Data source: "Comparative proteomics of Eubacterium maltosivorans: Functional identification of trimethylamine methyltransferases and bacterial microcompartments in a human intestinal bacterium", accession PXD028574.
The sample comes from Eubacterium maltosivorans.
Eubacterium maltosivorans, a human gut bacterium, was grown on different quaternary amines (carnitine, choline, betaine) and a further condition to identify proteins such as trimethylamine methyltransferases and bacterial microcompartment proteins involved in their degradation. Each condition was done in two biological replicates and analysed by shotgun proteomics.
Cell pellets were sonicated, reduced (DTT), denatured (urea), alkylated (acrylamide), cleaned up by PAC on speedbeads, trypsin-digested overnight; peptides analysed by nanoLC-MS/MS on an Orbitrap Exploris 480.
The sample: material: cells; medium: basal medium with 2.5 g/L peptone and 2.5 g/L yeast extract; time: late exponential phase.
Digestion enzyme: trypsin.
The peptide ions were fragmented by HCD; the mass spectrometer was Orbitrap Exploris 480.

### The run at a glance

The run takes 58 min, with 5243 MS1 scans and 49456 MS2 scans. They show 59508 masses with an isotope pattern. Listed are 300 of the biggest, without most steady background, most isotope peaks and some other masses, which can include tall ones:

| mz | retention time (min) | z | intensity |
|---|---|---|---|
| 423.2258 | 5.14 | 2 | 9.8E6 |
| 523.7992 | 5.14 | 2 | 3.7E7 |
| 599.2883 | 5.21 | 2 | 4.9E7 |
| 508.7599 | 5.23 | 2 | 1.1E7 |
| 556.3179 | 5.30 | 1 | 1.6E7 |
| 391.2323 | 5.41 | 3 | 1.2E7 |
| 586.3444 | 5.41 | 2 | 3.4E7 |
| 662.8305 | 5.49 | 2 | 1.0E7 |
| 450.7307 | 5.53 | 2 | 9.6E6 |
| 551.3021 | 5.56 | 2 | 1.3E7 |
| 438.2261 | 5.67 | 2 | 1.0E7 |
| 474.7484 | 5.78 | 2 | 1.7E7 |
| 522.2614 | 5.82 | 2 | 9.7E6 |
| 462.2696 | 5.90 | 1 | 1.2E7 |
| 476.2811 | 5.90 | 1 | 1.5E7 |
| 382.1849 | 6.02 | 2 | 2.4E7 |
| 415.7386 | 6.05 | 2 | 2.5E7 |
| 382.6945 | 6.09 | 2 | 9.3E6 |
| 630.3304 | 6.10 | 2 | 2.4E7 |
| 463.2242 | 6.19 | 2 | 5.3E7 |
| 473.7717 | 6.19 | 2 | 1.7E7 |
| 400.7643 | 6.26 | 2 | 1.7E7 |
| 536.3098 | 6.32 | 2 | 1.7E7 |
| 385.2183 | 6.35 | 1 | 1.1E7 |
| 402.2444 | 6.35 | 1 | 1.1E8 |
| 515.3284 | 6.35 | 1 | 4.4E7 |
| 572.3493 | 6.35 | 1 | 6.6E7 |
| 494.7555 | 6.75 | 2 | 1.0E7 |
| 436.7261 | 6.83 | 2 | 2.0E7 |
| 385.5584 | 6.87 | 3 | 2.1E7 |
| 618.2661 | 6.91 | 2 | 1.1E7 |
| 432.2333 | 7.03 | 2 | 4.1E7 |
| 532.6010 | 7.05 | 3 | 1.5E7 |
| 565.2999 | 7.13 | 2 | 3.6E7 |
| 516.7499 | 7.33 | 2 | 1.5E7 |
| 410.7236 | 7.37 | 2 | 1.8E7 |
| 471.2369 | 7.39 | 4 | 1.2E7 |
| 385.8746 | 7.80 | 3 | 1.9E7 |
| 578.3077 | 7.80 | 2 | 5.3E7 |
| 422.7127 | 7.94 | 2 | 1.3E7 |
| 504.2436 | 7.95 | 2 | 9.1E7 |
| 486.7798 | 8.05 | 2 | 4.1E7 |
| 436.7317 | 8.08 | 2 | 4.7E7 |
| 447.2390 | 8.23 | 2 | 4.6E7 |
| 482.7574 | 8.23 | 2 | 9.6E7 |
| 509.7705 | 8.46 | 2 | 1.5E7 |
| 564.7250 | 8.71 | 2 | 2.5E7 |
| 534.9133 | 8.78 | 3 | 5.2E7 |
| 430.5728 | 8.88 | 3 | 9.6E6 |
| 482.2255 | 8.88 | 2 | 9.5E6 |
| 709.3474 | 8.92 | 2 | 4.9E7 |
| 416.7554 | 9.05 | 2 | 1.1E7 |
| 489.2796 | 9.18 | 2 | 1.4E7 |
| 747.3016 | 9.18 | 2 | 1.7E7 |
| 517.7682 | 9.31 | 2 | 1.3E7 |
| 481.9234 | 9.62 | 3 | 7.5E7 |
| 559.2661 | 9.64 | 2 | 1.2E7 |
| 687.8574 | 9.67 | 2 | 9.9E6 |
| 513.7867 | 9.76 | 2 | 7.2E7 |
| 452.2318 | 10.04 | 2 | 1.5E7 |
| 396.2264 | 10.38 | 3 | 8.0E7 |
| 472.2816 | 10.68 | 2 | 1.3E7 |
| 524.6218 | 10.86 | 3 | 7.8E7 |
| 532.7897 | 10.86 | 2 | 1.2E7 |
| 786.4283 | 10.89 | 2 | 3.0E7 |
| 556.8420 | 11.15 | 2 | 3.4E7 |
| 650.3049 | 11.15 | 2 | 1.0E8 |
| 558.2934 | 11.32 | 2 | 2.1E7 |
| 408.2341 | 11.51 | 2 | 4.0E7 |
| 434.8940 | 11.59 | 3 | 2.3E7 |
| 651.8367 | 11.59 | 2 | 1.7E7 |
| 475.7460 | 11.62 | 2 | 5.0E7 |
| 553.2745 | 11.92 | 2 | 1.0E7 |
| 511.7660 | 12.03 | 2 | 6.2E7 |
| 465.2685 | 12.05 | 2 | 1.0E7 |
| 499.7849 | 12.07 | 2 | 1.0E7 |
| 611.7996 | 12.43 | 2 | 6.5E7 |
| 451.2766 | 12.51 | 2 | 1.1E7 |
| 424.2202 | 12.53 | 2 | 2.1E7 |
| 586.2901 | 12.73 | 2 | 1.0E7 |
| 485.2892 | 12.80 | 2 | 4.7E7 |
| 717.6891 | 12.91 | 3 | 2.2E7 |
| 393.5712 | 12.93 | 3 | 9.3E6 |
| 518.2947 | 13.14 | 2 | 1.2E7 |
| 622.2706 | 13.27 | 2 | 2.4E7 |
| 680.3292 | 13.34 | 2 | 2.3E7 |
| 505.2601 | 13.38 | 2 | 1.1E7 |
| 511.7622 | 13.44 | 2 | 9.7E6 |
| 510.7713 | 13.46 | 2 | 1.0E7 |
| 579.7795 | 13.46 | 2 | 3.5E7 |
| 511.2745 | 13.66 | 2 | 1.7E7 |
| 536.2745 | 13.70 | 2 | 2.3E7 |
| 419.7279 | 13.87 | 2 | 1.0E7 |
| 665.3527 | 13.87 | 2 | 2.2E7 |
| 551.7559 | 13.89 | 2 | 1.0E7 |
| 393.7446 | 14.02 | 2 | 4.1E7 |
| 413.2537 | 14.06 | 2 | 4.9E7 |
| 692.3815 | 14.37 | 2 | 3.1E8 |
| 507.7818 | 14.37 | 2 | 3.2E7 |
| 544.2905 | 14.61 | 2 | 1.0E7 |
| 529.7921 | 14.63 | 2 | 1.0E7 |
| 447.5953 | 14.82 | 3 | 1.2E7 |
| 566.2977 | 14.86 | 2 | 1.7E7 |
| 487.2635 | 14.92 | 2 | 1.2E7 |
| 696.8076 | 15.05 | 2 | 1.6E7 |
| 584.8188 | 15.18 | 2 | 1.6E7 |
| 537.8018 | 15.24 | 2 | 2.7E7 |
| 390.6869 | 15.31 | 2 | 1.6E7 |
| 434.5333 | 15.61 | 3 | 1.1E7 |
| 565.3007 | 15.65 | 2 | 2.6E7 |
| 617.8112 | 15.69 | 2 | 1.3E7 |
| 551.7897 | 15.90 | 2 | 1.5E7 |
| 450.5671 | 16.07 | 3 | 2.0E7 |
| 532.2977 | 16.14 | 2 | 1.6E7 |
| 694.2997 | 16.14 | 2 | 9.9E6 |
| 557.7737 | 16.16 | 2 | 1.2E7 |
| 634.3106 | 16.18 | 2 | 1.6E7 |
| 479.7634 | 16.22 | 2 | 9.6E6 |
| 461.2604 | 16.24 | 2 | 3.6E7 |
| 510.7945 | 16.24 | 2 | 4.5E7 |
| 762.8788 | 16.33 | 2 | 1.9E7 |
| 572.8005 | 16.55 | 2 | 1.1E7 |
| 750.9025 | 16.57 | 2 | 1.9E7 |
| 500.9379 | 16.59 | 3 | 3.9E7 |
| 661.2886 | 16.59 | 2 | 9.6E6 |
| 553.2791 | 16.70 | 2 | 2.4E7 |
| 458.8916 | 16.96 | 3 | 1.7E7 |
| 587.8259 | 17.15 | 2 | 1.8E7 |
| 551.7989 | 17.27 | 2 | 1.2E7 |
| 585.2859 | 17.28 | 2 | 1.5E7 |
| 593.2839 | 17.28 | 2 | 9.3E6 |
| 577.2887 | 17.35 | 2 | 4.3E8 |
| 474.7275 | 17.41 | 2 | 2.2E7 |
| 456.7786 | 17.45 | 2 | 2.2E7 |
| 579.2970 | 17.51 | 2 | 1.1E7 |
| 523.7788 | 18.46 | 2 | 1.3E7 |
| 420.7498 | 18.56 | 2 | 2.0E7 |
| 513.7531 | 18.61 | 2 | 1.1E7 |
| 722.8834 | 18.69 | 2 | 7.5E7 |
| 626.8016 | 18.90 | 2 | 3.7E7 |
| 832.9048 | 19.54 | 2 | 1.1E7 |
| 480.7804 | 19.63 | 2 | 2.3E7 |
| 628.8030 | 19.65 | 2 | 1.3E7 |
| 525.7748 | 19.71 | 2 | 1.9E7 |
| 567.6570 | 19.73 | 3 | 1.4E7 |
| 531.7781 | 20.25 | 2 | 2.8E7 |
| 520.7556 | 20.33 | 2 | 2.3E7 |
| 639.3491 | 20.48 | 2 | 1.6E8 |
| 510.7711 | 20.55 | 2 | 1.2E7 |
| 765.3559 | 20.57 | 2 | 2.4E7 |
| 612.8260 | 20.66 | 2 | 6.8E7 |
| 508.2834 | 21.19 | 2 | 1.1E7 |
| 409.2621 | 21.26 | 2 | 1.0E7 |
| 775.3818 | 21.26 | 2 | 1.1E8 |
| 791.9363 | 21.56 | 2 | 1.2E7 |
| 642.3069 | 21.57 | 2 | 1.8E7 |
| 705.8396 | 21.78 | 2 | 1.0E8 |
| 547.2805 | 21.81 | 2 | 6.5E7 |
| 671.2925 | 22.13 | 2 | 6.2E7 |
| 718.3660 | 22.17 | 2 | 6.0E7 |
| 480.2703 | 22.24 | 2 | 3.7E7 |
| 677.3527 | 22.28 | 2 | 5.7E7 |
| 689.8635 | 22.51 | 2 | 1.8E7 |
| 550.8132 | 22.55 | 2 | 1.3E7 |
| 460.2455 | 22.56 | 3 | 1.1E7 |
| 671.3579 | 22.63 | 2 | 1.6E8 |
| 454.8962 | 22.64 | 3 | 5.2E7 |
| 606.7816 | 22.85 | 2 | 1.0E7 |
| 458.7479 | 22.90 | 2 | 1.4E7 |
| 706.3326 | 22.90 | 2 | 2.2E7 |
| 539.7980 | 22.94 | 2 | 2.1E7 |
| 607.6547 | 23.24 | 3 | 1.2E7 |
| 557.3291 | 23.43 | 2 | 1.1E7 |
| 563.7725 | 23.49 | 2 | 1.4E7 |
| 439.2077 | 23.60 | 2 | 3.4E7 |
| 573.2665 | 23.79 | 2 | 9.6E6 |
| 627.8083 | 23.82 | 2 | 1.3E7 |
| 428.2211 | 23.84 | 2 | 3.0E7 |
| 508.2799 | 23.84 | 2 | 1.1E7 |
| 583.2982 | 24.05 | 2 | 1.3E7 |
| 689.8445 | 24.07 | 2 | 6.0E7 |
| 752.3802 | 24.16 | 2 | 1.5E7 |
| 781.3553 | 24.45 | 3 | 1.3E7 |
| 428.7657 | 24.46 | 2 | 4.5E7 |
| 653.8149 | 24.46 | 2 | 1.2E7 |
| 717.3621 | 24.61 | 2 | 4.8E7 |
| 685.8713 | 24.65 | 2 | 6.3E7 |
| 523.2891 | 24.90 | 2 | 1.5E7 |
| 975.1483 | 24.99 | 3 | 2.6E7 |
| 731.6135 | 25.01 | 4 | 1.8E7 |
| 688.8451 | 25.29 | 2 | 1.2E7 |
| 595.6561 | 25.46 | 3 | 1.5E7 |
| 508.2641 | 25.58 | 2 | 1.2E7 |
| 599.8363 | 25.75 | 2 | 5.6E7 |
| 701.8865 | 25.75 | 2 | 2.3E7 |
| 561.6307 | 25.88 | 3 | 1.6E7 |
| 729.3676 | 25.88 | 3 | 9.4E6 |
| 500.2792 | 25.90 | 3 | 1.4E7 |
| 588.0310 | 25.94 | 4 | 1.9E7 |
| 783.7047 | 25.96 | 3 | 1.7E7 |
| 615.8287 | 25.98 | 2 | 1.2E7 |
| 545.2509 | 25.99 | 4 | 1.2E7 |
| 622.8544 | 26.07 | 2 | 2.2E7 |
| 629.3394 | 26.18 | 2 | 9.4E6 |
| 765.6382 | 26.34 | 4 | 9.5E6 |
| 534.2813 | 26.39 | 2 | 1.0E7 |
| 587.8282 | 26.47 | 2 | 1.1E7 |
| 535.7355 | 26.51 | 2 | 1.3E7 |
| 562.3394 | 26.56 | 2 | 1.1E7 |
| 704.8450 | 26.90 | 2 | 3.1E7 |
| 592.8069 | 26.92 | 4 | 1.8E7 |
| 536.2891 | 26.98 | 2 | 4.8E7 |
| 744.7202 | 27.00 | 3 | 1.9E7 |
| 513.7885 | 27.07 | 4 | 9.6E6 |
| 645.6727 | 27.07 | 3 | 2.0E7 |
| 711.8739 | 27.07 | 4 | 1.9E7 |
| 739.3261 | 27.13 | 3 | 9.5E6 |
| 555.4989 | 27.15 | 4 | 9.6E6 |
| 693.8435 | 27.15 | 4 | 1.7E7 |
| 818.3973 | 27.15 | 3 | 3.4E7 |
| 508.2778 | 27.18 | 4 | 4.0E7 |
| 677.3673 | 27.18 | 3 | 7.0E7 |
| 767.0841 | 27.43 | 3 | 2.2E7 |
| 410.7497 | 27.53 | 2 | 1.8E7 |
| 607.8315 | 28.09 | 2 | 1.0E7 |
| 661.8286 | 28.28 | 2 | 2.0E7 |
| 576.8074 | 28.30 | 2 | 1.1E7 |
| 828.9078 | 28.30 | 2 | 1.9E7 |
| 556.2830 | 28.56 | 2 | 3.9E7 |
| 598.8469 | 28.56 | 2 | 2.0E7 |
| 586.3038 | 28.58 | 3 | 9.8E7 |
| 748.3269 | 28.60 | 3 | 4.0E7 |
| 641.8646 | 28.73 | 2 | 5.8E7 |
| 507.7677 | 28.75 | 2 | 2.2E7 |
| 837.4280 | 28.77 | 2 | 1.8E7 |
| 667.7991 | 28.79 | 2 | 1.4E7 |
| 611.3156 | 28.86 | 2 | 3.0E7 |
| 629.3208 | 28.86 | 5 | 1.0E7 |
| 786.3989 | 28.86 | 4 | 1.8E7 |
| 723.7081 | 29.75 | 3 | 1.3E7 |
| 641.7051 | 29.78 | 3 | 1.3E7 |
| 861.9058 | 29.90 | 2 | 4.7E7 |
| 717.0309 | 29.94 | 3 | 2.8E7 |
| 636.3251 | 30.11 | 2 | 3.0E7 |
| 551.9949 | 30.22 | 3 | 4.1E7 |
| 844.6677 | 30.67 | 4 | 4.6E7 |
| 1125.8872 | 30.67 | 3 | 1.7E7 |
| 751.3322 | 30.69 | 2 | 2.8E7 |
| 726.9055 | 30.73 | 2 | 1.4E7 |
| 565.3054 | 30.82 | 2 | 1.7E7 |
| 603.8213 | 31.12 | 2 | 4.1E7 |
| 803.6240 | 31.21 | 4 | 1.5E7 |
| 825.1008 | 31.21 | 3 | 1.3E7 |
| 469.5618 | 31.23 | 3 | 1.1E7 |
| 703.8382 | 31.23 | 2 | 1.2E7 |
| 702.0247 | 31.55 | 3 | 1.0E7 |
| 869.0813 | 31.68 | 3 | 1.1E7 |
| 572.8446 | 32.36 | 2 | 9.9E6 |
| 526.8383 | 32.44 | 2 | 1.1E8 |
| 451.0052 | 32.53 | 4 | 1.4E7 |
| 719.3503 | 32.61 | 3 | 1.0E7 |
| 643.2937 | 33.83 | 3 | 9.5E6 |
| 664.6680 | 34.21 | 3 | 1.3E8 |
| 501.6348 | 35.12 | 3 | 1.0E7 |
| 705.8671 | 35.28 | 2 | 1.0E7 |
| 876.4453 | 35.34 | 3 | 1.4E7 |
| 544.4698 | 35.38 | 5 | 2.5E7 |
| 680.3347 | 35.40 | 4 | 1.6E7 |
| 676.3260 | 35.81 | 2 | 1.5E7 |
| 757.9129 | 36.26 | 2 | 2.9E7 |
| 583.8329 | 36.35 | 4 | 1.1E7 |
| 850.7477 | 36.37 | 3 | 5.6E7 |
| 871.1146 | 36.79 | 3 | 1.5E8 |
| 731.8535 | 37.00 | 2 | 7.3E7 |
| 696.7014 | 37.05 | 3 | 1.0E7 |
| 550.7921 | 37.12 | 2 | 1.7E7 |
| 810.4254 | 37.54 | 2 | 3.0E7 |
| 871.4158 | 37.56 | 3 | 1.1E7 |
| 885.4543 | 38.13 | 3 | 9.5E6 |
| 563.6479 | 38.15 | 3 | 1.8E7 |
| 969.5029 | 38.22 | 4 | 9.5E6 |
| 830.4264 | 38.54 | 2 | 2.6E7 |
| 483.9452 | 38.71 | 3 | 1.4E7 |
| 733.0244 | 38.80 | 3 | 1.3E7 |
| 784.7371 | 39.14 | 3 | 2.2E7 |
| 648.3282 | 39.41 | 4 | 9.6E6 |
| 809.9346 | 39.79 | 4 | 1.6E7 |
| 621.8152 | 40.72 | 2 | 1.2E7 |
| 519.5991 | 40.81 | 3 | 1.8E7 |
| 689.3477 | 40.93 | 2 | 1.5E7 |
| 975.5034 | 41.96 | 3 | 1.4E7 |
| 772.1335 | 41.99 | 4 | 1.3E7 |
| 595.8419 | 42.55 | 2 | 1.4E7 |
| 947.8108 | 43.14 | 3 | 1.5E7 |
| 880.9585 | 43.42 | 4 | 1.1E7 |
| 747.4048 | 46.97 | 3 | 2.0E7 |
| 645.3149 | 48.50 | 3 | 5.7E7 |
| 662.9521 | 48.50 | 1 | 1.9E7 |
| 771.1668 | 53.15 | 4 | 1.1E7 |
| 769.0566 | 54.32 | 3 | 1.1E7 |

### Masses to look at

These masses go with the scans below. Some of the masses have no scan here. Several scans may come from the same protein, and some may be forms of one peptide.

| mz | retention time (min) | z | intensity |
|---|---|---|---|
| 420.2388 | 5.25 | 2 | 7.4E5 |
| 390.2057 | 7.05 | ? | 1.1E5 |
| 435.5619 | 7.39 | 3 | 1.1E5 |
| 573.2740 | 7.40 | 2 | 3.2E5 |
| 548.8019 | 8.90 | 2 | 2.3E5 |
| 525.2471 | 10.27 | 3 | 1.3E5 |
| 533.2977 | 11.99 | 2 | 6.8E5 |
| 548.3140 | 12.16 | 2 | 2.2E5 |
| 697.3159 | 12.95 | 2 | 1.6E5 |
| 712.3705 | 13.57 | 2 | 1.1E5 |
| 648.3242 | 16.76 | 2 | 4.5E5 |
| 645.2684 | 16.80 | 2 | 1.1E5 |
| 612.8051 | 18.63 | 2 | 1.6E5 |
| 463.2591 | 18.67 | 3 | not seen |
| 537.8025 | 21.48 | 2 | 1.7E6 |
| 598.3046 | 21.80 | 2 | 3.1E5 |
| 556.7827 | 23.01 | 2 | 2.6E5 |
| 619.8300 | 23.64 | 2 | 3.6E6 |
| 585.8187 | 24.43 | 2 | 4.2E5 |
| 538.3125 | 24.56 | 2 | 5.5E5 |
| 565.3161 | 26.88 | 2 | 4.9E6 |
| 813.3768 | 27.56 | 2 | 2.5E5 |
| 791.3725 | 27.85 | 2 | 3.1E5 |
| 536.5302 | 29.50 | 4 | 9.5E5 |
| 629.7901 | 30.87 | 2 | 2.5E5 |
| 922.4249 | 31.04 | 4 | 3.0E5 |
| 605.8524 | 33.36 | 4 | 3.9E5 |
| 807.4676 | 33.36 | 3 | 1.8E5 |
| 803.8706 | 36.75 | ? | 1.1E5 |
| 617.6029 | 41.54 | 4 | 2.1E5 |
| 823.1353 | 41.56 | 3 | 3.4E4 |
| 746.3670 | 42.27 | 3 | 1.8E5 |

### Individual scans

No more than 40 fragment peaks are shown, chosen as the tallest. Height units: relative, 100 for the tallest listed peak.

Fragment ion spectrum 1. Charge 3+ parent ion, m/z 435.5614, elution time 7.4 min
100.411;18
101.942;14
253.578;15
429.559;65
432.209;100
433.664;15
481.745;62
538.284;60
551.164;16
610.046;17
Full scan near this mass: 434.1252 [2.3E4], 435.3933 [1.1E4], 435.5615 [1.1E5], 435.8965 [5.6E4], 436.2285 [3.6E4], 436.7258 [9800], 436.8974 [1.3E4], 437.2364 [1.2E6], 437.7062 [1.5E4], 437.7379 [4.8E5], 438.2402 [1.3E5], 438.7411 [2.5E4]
ID: QTLVTGEAC[Propionamide]RR
ID confidence: 0.35
Other candidates: none of these 0.65
From: Selenium-dependent xanthine dehydrogenase (xdh, A0A2A5TA03), if the peptide is right
Peak identities: y7++ = 432.21 | y8++ = 481.75 | y9++ = 538.28 | prec-H2O+++ = 429.56

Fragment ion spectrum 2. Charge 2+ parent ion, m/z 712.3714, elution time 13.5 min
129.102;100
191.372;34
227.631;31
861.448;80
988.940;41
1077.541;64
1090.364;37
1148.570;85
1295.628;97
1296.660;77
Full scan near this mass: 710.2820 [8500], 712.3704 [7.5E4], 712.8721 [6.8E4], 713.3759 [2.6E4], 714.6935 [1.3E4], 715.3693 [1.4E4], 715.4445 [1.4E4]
ID: KFASEGSC[Propionamide]VIVGR
ID confidence: 0.35
Other candidates: none of these 0.65
From: Cytidylate kinase-like family protein (CPZ25_005995, A0A2A5T8T4), if the peptide is right
Peak identities: y8+ = 861.45 | y10+ = 1077.54 | y11+ = 1148.57 | y12+ = 1295.63

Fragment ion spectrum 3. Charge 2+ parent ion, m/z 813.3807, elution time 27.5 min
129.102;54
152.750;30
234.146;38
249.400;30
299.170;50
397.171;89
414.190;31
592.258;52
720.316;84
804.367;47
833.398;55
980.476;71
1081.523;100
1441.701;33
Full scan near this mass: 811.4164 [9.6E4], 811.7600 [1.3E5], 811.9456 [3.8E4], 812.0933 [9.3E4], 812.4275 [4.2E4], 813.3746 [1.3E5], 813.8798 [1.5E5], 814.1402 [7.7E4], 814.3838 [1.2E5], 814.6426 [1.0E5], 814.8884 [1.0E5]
ID: QGLDMTFIQDNESK
ID confidence: 0.99
From: dTDP-4-dehydrorhamnose 3,5-epimerase (rfbC, A0A4P9C7W0)
Peak identities: y2+ = 234.15 | y5+ = 592.26 | y6+ = 720.32 | y7+ = 833.40 | y8+ = 980.48 | y9+ = 1081.52 | b3+ = 299.17 | y1-H2O+ = 129.10 | b4-NH3+ = 397.17 | prec-H2O++ = 804.37

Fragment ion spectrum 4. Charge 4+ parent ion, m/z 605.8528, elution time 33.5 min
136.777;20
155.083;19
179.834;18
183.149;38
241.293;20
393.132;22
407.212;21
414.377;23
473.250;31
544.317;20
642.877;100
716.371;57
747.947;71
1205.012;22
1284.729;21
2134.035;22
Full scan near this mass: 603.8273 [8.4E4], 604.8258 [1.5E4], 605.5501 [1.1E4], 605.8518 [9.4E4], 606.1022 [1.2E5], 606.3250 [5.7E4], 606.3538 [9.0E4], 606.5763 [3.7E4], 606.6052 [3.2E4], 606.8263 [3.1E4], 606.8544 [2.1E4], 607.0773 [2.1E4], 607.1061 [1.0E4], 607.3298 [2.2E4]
ID: RTGASVSGPIPLPTDKEVITILR
ID confidence: 0.60
Other candidates: none of these 0.40
From: Small ribosomal subunit protein uS10 (rpsJ, A0A4P9C8C3), if the peptide is right
Peak identities: y11+ = 1284.73 | y11++ = 642.88 | y13++ = 747.95 | b5+ = 473.25 | b8+ = 716.37 | b9++ = 407.21

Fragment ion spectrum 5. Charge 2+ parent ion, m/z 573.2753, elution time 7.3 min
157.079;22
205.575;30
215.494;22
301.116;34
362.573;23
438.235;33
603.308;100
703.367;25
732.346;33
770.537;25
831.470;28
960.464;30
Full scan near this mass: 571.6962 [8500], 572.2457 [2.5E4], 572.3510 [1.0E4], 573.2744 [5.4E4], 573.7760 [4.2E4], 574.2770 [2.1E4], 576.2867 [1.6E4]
ID: ANDIEPETTR
ID confidence: 0.90
From: Radical SAM protein (CPZ25_011300, A0A4P9C8P8)
Peak identities: y5+ = 603.31 | y6+ = 732.35 | y8+ = 960.46 | b3+ = 301.12

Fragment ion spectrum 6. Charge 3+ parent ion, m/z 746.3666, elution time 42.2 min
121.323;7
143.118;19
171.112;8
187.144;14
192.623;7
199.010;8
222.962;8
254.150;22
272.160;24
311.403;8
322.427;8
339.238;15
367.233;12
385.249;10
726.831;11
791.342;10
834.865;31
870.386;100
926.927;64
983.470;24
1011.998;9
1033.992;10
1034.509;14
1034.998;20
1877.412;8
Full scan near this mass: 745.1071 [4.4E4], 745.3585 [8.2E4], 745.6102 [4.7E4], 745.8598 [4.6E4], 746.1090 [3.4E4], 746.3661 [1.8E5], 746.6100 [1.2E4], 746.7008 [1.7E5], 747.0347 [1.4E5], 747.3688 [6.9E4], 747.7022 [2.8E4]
ID: GLTLIASEFEEAMQEQRER
ID confidence: 0.90
From: Alanine--tRNA ligase (alaS, A0A4P9C9H6)
Peak identities: y11++ = 726.83 | y13++ = 834.87 | y14++ = 870.39 | y15++ = 926.93 | y16++ = 983.47 | y17++ = 1033.99 | b2+ = 171.11 | b3+ = 272.16 | b3-H2O+ = 254.15 | b4-H2O+ = 367.23 | a2+ = 143.12

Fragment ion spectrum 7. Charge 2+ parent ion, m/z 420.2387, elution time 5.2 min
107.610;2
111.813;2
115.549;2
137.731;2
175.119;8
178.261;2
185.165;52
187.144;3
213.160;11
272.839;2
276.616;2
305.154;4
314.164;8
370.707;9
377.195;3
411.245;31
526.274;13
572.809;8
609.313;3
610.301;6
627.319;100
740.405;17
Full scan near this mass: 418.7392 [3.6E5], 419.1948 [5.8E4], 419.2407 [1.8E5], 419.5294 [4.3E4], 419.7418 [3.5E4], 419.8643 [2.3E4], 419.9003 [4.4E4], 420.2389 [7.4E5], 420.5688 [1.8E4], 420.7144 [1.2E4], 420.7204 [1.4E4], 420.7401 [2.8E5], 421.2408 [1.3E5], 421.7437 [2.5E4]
ID: VITDHVR
ID confidence: 0.99
From: Alanine--tRNA ligase (alaS, A0A4P9C9H6)
Peak identities: y1+ = 175.12 | y3+ = 411.25 | y4+ = 526.27 | y5+ = 627.32 | y5++ = 314.16 | y6+ = 740.41 | y6++ = 370.71 | b2+ = 213.16 | y5-H2O+ = 609.31 | y5-NH3+ = 610.30 | a2+ = 185.17

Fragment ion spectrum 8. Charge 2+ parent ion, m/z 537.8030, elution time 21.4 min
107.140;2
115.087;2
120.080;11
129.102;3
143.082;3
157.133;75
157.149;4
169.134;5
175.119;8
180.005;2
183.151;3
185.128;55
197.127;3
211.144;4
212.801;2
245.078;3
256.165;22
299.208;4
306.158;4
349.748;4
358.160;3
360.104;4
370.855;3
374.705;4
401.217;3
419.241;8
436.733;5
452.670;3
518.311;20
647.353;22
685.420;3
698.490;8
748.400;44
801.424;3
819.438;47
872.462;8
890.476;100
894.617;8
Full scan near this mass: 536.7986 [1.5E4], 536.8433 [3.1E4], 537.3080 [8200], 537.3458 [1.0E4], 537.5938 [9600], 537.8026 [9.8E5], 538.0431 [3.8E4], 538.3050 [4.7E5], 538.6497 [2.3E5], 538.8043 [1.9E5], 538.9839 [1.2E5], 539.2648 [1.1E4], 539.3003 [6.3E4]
ID: ALAATEVIMR
ID confidence: 0.99
From: Alcohol dehydrogenase (CPZ25_001295, A0A4P9C3V7)
Peak identities: y1+ = 175.12 | y2+ = 306.16 | y3+ = 419.24 | y4+ = 518.31 | y5+ = 647.35 | y6+ = 748.40 | y6++ = 374.71 | y7+ = 819.44 | y8+ = 890.48 | b2+ = 185.13 | b3+ = 256.17 | y7-H2O+ = 801.42 | y7-H2O++ = 401.22 | y8-H2O+ = 872.46 | y8-H2O++ = 436.73 | a2+ = 157.13 | internal AA-CO = 115.09 | internal AA = 143.08

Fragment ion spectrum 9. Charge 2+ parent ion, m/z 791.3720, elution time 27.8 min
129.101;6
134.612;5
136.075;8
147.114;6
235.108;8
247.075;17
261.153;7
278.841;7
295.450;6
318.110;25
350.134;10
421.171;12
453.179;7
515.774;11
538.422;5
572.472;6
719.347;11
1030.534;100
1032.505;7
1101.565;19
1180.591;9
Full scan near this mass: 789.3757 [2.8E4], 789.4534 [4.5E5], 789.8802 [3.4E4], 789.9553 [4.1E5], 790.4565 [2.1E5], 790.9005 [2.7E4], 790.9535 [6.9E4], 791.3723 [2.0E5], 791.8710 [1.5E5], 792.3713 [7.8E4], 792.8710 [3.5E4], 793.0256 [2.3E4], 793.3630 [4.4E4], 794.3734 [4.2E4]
ID: MDAYAPTLMENGLR
ID confidence: 0.90
From: Fe-S-containing hydro-lyase (CPZ25_001695, A0A4P9C4B8)
Peak identities: y6+ = 719.35 | y9+ = 1030.53 | y9++ = 515.77 | y10+ = 1101.57 | b2+ = 247.08 | b3+ = 318.11 | internal AY = 235.11 | internal DAY = 350.13 | internal DAYA = 421.17 | imm. Y = 136.08

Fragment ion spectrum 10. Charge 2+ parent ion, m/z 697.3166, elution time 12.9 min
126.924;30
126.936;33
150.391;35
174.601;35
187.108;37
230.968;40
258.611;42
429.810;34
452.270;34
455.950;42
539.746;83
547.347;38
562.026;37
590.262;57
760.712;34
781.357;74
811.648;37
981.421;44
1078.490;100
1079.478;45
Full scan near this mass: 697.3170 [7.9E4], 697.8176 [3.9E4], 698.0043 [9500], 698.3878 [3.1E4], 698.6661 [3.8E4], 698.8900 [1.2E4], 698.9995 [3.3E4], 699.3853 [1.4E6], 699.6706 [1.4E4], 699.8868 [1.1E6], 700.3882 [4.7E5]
ID: DVTPEATTSVCDR
ID confidence: 0.90
From: MogA/MoaB family molybdenum cofactor biosynthesis protein (CPZ25_005550, A0A4P9C691)
Peak identities: y7+ = 781.36 | y9+ = 981.42 | y10+ = 1078.49 | y10++ = 539.75 | y11++ = 590.26 | a2+ = 187.11

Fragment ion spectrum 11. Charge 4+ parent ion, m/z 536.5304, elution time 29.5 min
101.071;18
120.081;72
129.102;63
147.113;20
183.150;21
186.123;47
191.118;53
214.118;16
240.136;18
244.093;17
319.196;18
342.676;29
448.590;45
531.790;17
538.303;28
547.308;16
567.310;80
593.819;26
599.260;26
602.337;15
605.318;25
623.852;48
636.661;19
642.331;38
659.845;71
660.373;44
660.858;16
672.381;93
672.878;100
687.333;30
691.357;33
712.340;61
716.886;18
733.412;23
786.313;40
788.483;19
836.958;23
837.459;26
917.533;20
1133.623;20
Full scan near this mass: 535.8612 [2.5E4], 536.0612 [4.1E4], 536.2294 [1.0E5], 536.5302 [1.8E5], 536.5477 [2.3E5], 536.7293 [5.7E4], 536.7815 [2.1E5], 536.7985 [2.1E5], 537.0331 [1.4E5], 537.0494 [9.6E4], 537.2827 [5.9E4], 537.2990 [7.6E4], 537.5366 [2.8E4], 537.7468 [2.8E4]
ID: AFDHQLLDQSAEKIVETAK
ID confidence: 0.99
From: Small ribosomal subunit protein uS10 (rpsJ, A0A4P9C8C3)
Peak identities: y1+ = 147.11 | y3+ = 319.20 | y5+ = 547.31 | y7+ = 788.48 | y8+ = 917.53 | y10++ = 538.30 | y11++ = 602.34 | y12++ = 659.85 | y15++ = 836.96 | y17+++ = 642.33 | y18+++ = 691.36 | b5+ = 599.26 | b6+ = 712.34 | y1-H2O+ = 129.10 | y11-NH3++ = 593.82 | a2+ = 191.12 | imm. Q = 101.07 | imm. F = 120.08 | y15++ iso1 = 837.46

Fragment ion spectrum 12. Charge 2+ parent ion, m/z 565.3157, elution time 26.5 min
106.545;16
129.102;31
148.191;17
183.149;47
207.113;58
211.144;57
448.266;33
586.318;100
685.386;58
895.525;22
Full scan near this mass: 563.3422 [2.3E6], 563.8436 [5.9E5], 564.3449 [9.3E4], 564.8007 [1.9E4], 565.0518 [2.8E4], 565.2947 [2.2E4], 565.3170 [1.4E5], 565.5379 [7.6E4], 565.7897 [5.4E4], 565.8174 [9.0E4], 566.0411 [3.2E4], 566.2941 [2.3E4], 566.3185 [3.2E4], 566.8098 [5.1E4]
ID: SFPLVPINDK
ID confidence: 0.90
From: Alanine--tRNA ligase (alaS, A0A4P9C9H6)
Peak identities: y5+ = 586.32 | y6+ = 685.39 | y8+ = 895.53 | y8++ = 448.27 | y1-H2O+ = 129.10 | a2+ = 207.11 | internal PL-CO = 183.15 | internal PL = 211.14

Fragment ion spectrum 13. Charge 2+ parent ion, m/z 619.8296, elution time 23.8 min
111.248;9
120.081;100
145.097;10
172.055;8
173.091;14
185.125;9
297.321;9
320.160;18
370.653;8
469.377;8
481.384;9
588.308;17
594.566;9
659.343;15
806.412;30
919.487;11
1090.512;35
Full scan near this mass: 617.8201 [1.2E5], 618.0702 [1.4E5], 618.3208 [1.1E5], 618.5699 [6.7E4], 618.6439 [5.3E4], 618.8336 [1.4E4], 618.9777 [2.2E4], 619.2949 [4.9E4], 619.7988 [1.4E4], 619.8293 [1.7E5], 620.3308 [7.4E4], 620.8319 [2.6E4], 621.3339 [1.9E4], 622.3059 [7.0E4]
ID: TAFLFAGQGAQK
ID confidence: 0.90
From: Malonyl CoA-acyl carrier protein transacylase (fabD, A0A4P9C3Q5)
Peak identities: y6+ = 588.31 | y7+ = 659.34 | y8+ = 806.41 | y9+ = 919.49 | b2+ = 173.09 | b3+ = 320.16 | a2+ = 145.10 | imm. F = 120.08

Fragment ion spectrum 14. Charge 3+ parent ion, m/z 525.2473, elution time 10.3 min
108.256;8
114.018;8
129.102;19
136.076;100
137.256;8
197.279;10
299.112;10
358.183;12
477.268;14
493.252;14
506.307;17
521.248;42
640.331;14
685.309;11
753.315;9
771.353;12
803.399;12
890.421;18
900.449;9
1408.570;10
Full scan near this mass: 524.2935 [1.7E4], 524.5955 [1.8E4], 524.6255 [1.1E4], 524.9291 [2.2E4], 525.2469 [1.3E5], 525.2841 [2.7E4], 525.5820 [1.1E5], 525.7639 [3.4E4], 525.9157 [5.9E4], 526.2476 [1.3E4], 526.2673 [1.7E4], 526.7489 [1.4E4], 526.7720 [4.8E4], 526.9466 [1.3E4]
ID: RSNYYSYYSDKK
ID confidence: 0.99
From: Cytidylate kinase-like family protein (CPZ25_005995, A0A2A5T8T4)
Peak identities: y4+ = 477.27 | y5+ = 640.33 | y6+ = 803.40 | y7+ = 890.42 | b3+ = 358.18 | b4+ = 521.25 | b6+ = 771.35 | y1-H2O+ = 129.10 | a4+ = 493.25 | imm. Y = 136.08

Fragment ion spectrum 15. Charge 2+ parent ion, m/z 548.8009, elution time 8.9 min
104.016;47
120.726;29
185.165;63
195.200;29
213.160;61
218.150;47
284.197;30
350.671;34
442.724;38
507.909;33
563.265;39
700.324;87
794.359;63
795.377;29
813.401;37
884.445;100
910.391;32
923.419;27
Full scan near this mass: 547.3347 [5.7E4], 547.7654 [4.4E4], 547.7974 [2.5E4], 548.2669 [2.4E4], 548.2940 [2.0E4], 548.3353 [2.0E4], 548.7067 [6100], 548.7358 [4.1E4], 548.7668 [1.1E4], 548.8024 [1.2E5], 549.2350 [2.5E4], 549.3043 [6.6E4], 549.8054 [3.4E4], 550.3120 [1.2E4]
ID: VLAIHTDEAK
ID confidence: 0.99
From: Selenium-dependent xanthine dehydrogenase (xdh, A0A2A5TA03)
Peak identities: y2+ = 218.15 | y5+ = 563.27 | y6+ = 700.32 | y6++ = 350.67 | y7+ = 813.40 | y8+ = 884.45 | y8++ = 442.72 | b2+ = 213.16 | b3+ = 284.20 | a2+ = 185.17

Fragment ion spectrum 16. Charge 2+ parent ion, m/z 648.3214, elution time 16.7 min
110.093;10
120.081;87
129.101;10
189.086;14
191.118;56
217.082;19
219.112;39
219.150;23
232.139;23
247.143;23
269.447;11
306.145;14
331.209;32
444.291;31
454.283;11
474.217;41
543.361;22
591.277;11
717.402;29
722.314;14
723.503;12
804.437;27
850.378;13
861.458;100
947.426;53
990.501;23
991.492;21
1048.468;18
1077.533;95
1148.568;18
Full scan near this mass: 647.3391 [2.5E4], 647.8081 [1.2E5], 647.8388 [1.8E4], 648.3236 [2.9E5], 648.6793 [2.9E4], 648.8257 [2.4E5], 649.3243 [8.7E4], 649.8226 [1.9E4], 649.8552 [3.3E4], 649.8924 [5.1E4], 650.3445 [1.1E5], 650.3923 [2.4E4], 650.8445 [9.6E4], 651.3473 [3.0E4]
ID: FASEGSC[Propionamide]VIVGR
ID confidence: 0.90
From: Cytidylate kinase-like family protein (CPZ25_005995, A0A2A5T8T4)
Peak identities: y2+ = 232.14 | y3+ = 331.21 | y4+ = 444.29 | y5+ = 543.36 | y6+ = 717.40 | y7+ = 804.44 | y8+ = 861.46 | y9+ = 990.50 | y10+ = 1077.53 | y11+ = 1148.57 | b2+ = 219.11 | b3+ = 306.15 | b9-H2O+ = 947.43 | a2+ = 191.12 | internal SE-CO = 189.09 | internal SE = 217.08 | imm. F = 120.08

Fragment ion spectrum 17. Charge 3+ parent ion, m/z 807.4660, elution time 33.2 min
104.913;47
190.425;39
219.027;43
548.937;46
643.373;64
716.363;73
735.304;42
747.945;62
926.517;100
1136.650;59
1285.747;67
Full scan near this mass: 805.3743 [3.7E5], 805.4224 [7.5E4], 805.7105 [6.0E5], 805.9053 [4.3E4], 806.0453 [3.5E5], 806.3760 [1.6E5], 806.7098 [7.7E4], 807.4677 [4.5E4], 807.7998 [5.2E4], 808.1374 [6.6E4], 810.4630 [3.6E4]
ID: RTGASVSGPIPLPTDKEVITILR
ID confidence: 0.60
Other candidates: none of these 0.40
From: Small ribosomal subunit protein uS10 (rpsJ, A0A4P9C8C3), if the peptide is right
Peak identities: y13++ = 747.95 | b8+ = 716.36 | b10+ = 926.52 | b12+ = 1136.65

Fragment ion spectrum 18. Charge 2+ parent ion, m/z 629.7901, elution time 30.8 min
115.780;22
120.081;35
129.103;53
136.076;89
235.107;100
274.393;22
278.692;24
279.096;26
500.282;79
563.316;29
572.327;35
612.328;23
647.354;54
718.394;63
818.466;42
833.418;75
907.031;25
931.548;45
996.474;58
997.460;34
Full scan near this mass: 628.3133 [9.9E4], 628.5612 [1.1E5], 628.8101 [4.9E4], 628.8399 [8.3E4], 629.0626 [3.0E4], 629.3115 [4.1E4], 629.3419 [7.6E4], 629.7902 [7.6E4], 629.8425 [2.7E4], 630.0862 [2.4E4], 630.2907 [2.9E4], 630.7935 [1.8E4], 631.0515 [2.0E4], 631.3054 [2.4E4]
ID: DFYDAFPEVR
ID confidence: 0.99
From: Malonyl CoA-acyl carrier protein transacylase (fabD, A0A4P9C3Q5)
Peak identities: y4+ = 500.28 | y5+ = 647.35 | y6+ = 718.39 | y7+ = 833.42 | y8+ = 996.47 | a2+ = 235.11 | internal YD = 279.10 | imm. F = 120.08 | imm. Y = 136.08

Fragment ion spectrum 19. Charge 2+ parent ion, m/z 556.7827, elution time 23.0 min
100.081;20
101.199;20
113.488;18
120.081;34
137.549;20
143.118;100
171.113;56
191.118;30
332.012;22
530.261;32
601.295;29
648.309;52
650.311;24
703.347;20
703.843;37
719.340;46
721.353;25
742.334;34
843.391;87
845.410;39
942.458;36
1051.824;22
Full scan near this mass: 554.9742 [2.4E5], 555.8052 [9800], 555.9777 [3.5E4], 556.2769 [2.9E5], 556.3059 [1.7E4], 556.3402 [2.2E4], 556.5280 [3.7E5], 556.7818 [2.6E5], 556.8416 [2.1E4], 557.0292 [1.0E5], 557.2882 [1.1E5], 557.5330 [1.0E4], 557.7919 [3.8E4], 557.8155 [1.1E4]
ID: GLVTSTEMFK
ID confidence: 0.90
From: Fructose-bisphosphate aldolase (fba, A0A4P9C6T4)
Peak identities: y6+ = 742.33 | y7+ = 843.39 | y8+ = 942.46 | b2+ = 171.11 | a2+ = 143.12 | imm. F = 120.08

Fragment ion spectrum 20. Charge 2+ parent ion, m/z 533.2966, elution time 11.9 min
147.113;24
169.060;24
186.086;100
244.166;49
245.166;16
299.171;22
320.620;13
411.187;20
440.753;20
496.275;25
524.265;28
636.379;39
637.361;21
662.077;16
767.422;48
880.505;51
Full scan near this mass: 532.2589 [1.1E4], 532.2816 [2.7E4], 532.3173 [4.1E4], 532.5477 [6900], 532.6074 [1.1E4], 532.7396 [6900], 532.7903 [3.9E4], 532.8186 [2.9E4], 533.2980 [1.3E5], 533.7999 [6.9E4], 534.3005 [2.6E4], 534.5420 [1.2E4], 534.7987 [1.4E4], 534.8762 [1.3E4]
ID: GQLMAHALPK
ID confidence: 0.99
From: Malonyl CoA-acyl carrier protein transacylase (fabD, A0A4P9C3Q5)
Peak identities: y1+ = 147.11 | y2+ = 244.17 | y6+ = 636.38 | y7+ = 767.42 | y8+ = 880.51 | y8++ = 440.75 | b2+ = 186.09 | b3+ = 299.17 | y9-NH3++ = 496.28 | b2-NH3+ = 169.06

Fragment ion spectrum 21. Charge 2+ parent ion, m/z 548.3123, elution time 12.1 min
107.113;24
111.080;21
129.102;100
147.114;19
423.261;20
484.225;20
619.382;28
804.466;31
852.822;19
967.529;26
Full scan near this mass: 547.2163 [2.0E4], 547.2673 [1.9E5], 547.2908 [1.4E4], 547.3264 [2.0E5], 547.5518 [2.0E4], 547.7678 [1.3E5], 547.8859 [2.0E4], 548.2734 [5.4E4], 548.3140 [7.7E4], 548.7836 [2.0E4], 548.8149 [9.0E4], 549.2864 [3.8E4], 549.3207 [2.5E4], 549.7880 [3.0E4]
ID: KYANPVYLK
ID confidence: 0.99
From: Fructose-bisphosphate aldolase (fba, A0A4P9C6T4)
Peak identities: y1+ = 147.11 | y3+ = 423.26 | y5+ = 619.38 | y7+ = 804.47 | y8+ = 967.53 | y1-H2O+ = 129.10

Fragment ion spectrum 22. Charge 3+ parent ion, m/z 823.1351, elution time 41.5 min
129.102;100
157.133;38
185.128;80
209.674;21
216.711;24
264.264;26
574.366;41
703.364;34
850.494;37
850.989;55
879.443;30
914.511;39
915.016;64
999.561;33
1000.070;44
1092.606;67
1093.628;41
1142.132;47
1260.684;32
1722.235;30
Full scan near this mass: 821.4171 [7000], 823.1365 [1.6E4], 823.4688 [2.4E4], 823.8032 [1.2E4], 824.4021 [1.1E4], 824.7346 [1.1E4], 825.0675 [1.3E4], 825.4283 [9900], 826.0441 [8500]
ID: ALVDAGLQNILVGLESGKDASLKR
ID confidence: 0.90
From: Radical SAM protein (CPZ25_011300, A0A4P9C8P8)
Peak identities: y5+ = 574.37 | y12+ = 1260.68 | y16++ = 850.49 | y17++ = 914.51 | y19++ = 999.56 | y21++ = 1092.61 | y22++ = 1142.13 | b2+ = 185.13 | a2+ = 157.13 | y16++ iso1 = 850.99 | y17++ iso1 = 915.02 | y19++ iso1 = 1000.07

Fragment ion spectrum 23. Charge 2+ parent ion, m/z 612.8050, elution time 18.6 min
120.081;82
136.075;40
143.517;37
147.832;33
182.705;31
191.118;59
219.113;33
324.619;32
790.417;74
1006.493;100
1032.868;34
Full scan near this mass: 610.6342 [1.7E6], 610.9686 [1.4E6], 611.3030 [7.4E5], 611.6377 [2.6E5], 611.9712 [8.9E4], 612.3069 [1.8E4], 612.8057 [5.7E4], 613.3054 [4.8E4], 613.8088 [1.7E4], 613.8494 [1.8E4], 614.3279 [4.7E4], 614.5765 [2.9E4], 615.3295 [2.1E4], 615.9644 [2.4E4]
Relative to scan 16, this peptide measures about 71.03 Da lighter. Recurring here: scan 16's b2+. Shifted by that mass: scan 16's y8+ to 790.42, y10+ to 1006.49.
ID: FASEGSCVIVGR
ID confidence: 0.60
Other candidates: none of these 0.40
From: Cytidylate kinase-like family protein (CPZ25_005995, A0A2A5T8T4), if the peptide is right
Peak identities: y8+ = 790.42 | y10+ = 1006.49 | b2+ = 219.11 | a2+ = 191.12 | imm. F = 120.08

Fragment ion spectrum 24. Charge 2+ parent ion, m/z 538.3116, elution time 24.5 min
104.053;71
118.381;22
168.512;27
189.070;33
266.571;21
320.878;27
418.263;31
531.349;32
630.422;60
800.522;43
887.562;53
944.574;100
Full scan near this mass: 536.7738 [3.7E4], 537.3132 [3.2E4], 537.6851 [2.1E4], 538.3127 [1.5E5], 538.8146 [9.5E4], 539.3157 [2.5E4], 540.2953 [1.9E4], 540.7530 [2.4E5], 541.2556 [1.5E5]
ID: MGSGIVLLGTK
ID confidence: 0.99
From: Alanine--tRNA ligase (alaS, A0A4P9C9H6)
Peak identities: y4+ = 418.26 | y5+ = 531.35 | y6+ = 630.42 | y8+ = 800.52 | y9+ = 887.56 | y10+ = 944.57 | b2+ = 189.07 | imm. M = 104.05

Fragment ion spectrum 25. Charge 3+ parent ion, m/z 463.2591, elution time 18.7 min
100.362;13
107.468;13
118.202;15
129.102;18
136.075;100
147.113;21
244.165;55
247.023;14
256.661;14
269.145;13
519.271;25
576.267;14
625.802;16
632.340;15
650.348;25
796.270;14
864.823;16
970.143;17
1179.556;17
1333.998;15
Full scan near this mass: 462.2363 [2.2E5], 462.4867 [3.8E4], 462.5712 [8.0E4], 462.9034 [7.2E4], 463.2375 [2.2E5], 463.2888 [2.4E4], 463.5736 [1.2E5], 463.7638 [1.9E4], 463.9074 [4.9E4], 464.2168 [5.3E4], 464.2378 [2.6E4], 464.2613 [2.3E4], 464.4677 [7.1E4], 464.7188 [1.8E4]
ID: no reliable match

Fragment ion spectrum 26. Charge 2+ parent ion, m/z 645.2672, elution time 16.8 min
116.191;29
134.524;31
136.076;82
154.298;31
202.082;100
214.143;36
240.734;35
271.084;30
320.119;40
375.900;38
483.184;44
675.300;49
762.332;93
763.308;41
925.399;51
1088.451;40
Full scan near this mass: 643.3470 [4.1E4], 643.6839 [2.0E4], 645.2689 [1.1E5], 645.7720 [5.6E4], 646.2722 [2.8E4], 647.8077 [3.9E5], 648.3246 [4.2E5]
ID: SNYYSYYSDK
ID confidence: 0.90
From: Cytidylate kinase-like family protein (CPZ25_005995, A0A2A5T8T4)
Peak identities: y5+ = 675.30 | y6+ = 762.33 | y7+ = 925.40 | y8+ = 1088.45 | b2+ = 202.08 | imm. Y = 136.08

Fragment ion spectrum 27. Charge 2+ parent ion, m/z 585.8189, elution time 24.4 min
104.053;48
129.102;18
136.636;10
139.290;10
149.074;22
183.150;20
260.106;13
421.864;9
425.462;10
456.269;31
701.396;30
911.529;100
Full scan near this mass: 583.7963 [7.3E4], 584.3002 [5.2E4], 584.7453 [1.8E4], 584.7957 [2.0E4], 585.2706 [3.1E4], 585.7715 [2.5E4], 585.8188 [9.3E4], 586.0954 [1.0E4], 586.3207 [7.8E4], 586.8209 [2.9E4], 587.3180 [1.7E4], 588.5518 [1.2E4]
ID: MQPLGLNEIR
ID confidence: 0.60
Other candidates: none of these 0.40
From: Alanine--tRNA ligase (alaS, A0A4P9C9H6), if the peptide is right
Peak identities: y6+ = 701.40 | y8+ = 911.53 | y8++ = 456.27 | b2+ = 260.11 | imm. M = 104.05

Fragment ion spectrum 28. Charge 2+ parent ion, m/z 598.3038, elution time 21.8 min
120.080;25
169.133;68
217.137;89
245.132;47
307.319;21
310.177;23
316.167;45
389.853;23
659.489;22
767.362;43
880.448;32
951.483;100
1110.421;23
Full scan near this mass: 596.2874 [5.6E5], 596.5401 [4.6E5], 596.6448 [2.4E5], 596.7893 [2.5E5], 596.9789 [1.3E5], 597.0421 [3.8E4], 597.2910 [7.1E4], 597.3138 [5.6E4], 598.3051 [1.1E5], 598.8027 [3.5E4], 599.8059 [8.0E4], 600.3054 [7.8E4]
ID: LMALGEDGVYK
ID confidence: 0.90
From: Ribonuclease PH (rph, A0A4P9CBQ1)
Peak identities: y2+ = 310.18 | y7+ = 767.36 | y8+ = 880.45 | y9+ = 951.48 | b2+ = 245.13 | b3+ = 316.17 | a2+ = 217.14

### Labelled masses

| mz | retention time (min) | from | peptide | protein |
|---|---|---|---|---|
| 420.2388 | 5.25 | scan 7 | VITDHVR | alaS |
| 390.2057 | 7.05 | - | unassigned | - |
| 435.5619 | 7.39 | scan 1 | QTLVTGEAC[Propionamide]RR (only a guess) | xdh, if the peptide is right |
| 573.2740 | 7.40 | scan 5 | ANDIEPETTR | Radical SAM protein (A0A4P9C8P8) |
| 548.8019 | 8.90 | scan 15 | VLAIHTDEAK | xdh |
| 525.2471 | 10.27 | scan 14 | RSNYYSYYSDKK | Cytidylate kinase-like family protein (A0A2A5T8T4) |
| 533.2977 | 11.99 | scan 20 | GQLMAHALPK | fabD |
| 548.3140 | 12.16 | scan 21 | KYANPVYLK | fba |
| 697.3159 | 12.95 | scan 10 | DVTPEATTSVCDR | MogA/MoaB family molybdenum cofactor biosynthesis protein (A0A4P9C691) |
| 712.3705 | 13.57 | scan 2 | KFASEGSC[Propionamide]VIVGR (only a guess) | Cytidylate kinase-like family protein (A0A2A5T8T4), if the peptide is right |
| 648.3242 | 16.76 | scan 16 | FASEGSC[Propionamide]VIVGR | Cytidylate kinase-like family protein (A0A2A5T8T4) |
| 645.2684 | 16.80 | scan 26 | SNYYSYYSDK | Cytidylate kinase-like family protein (A0A2A5T8T4) |
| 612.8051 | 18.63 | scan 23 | FASEGSCVIVGR (uncertain) | Cytidylate kinase-like family protein (A0A2A5T8T4), if the peptide is right |
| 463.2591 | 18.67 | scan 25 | unassigned | - |
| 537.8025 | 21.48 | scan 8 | ALAATEVIMR | Alcohol dehydrogenase (A0A4P9C3V7) |
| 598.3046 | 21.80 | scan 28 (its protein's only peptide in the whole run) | LMALGEDGVYK | rph (rests on one peptide) |
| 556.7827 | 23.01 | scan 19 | GLVTSTEMFK | fba |
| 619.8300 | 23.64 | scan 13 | TAFLFAGQGAQK | fabD |
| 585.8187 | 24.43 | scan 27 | MQPLGLNEIR (uncertain) | alaS, if the peptide is right |
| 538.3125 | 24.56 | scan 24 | MGSGIVLLGTK | alaS |
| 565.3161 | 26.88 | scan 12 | SFPLVPINDK | alaS |
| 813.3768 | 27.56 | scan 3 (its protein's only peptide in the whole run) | QGLDMTFIQDNESK | rfbC (rests on one peptide) |
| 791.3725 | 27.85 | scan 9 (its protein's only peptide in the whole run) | MDAYAPTLMENGLR | Fe-S-containing hydro-lyase (A0A4P9C4B8) (rests on one peptide) |
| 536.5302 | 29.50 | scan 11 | AFDHQLLDQSAEKIVETAK | rpsJ |
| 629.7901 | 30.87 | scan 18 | DFYDAFPEVR | fabD |
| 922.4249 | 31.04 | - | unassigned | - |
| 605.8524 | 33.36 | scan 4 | RTGASVSGPIPLPTDKEVITILR (uncertain) | rpsJ, if the peptide is right |
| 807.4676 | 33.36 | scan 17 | RTGASVSGPIPLPTDKEVITILR (uncertain) | rpsJ, if the peptide is right |
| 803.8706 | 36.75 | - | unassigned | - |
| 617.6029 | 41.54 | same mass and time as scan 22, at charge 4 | ALVDAGLQNILVGLESGKDASLKR | Radical SAM protein (A0A4P9C8P8) |
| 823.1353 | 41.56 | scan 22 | ALVDAGLQNILVGLESGKDASLKR | Radical SAM protein (A0A4P9C8P8) |
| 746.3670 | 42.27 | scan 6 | GLTLIASEFEEAMQEQRER | alaS |

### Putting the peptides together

- Scans 5 and 22: 2 peptides of Radical SAM protein (CPZ25_011300, A0A4P9C8P8). These scans cover residues 282-315 of its 499 residues.
- Scans 6, 7, 12 and 24: 4 peptides of Alanine--tRNA ligase (alaS, A0A4P9C9H6). These scans cover residues 27-36, 275-281, 412-430 and 799-809 of its 879 residues. Scan 27 may belong here too.
- Scans 13, 18 and 20: 3 peptides of Malonyl CoA-acyl carrier protein transacylase (fabD, A0A4P9C3Q5). These scans cover residues 3-14, 20-29 and 114-123 of its 305 residues.
- Scans 14, 16 and 26: 3 peptides of Cytidylate kinase-like family protein (CPZ25_005995, A0A2A5T8T4). These scans cover residues 101-112 and 162-173 of its 213 residues. Scans 2 and 23 may belong here too.
- Scans 19 and 21: 2 peptides of Fructose-bisphosphate aldolase (fba, A0A4P9C6T4). These scans cover residues 2-11 and 55-63 of its 309 residues.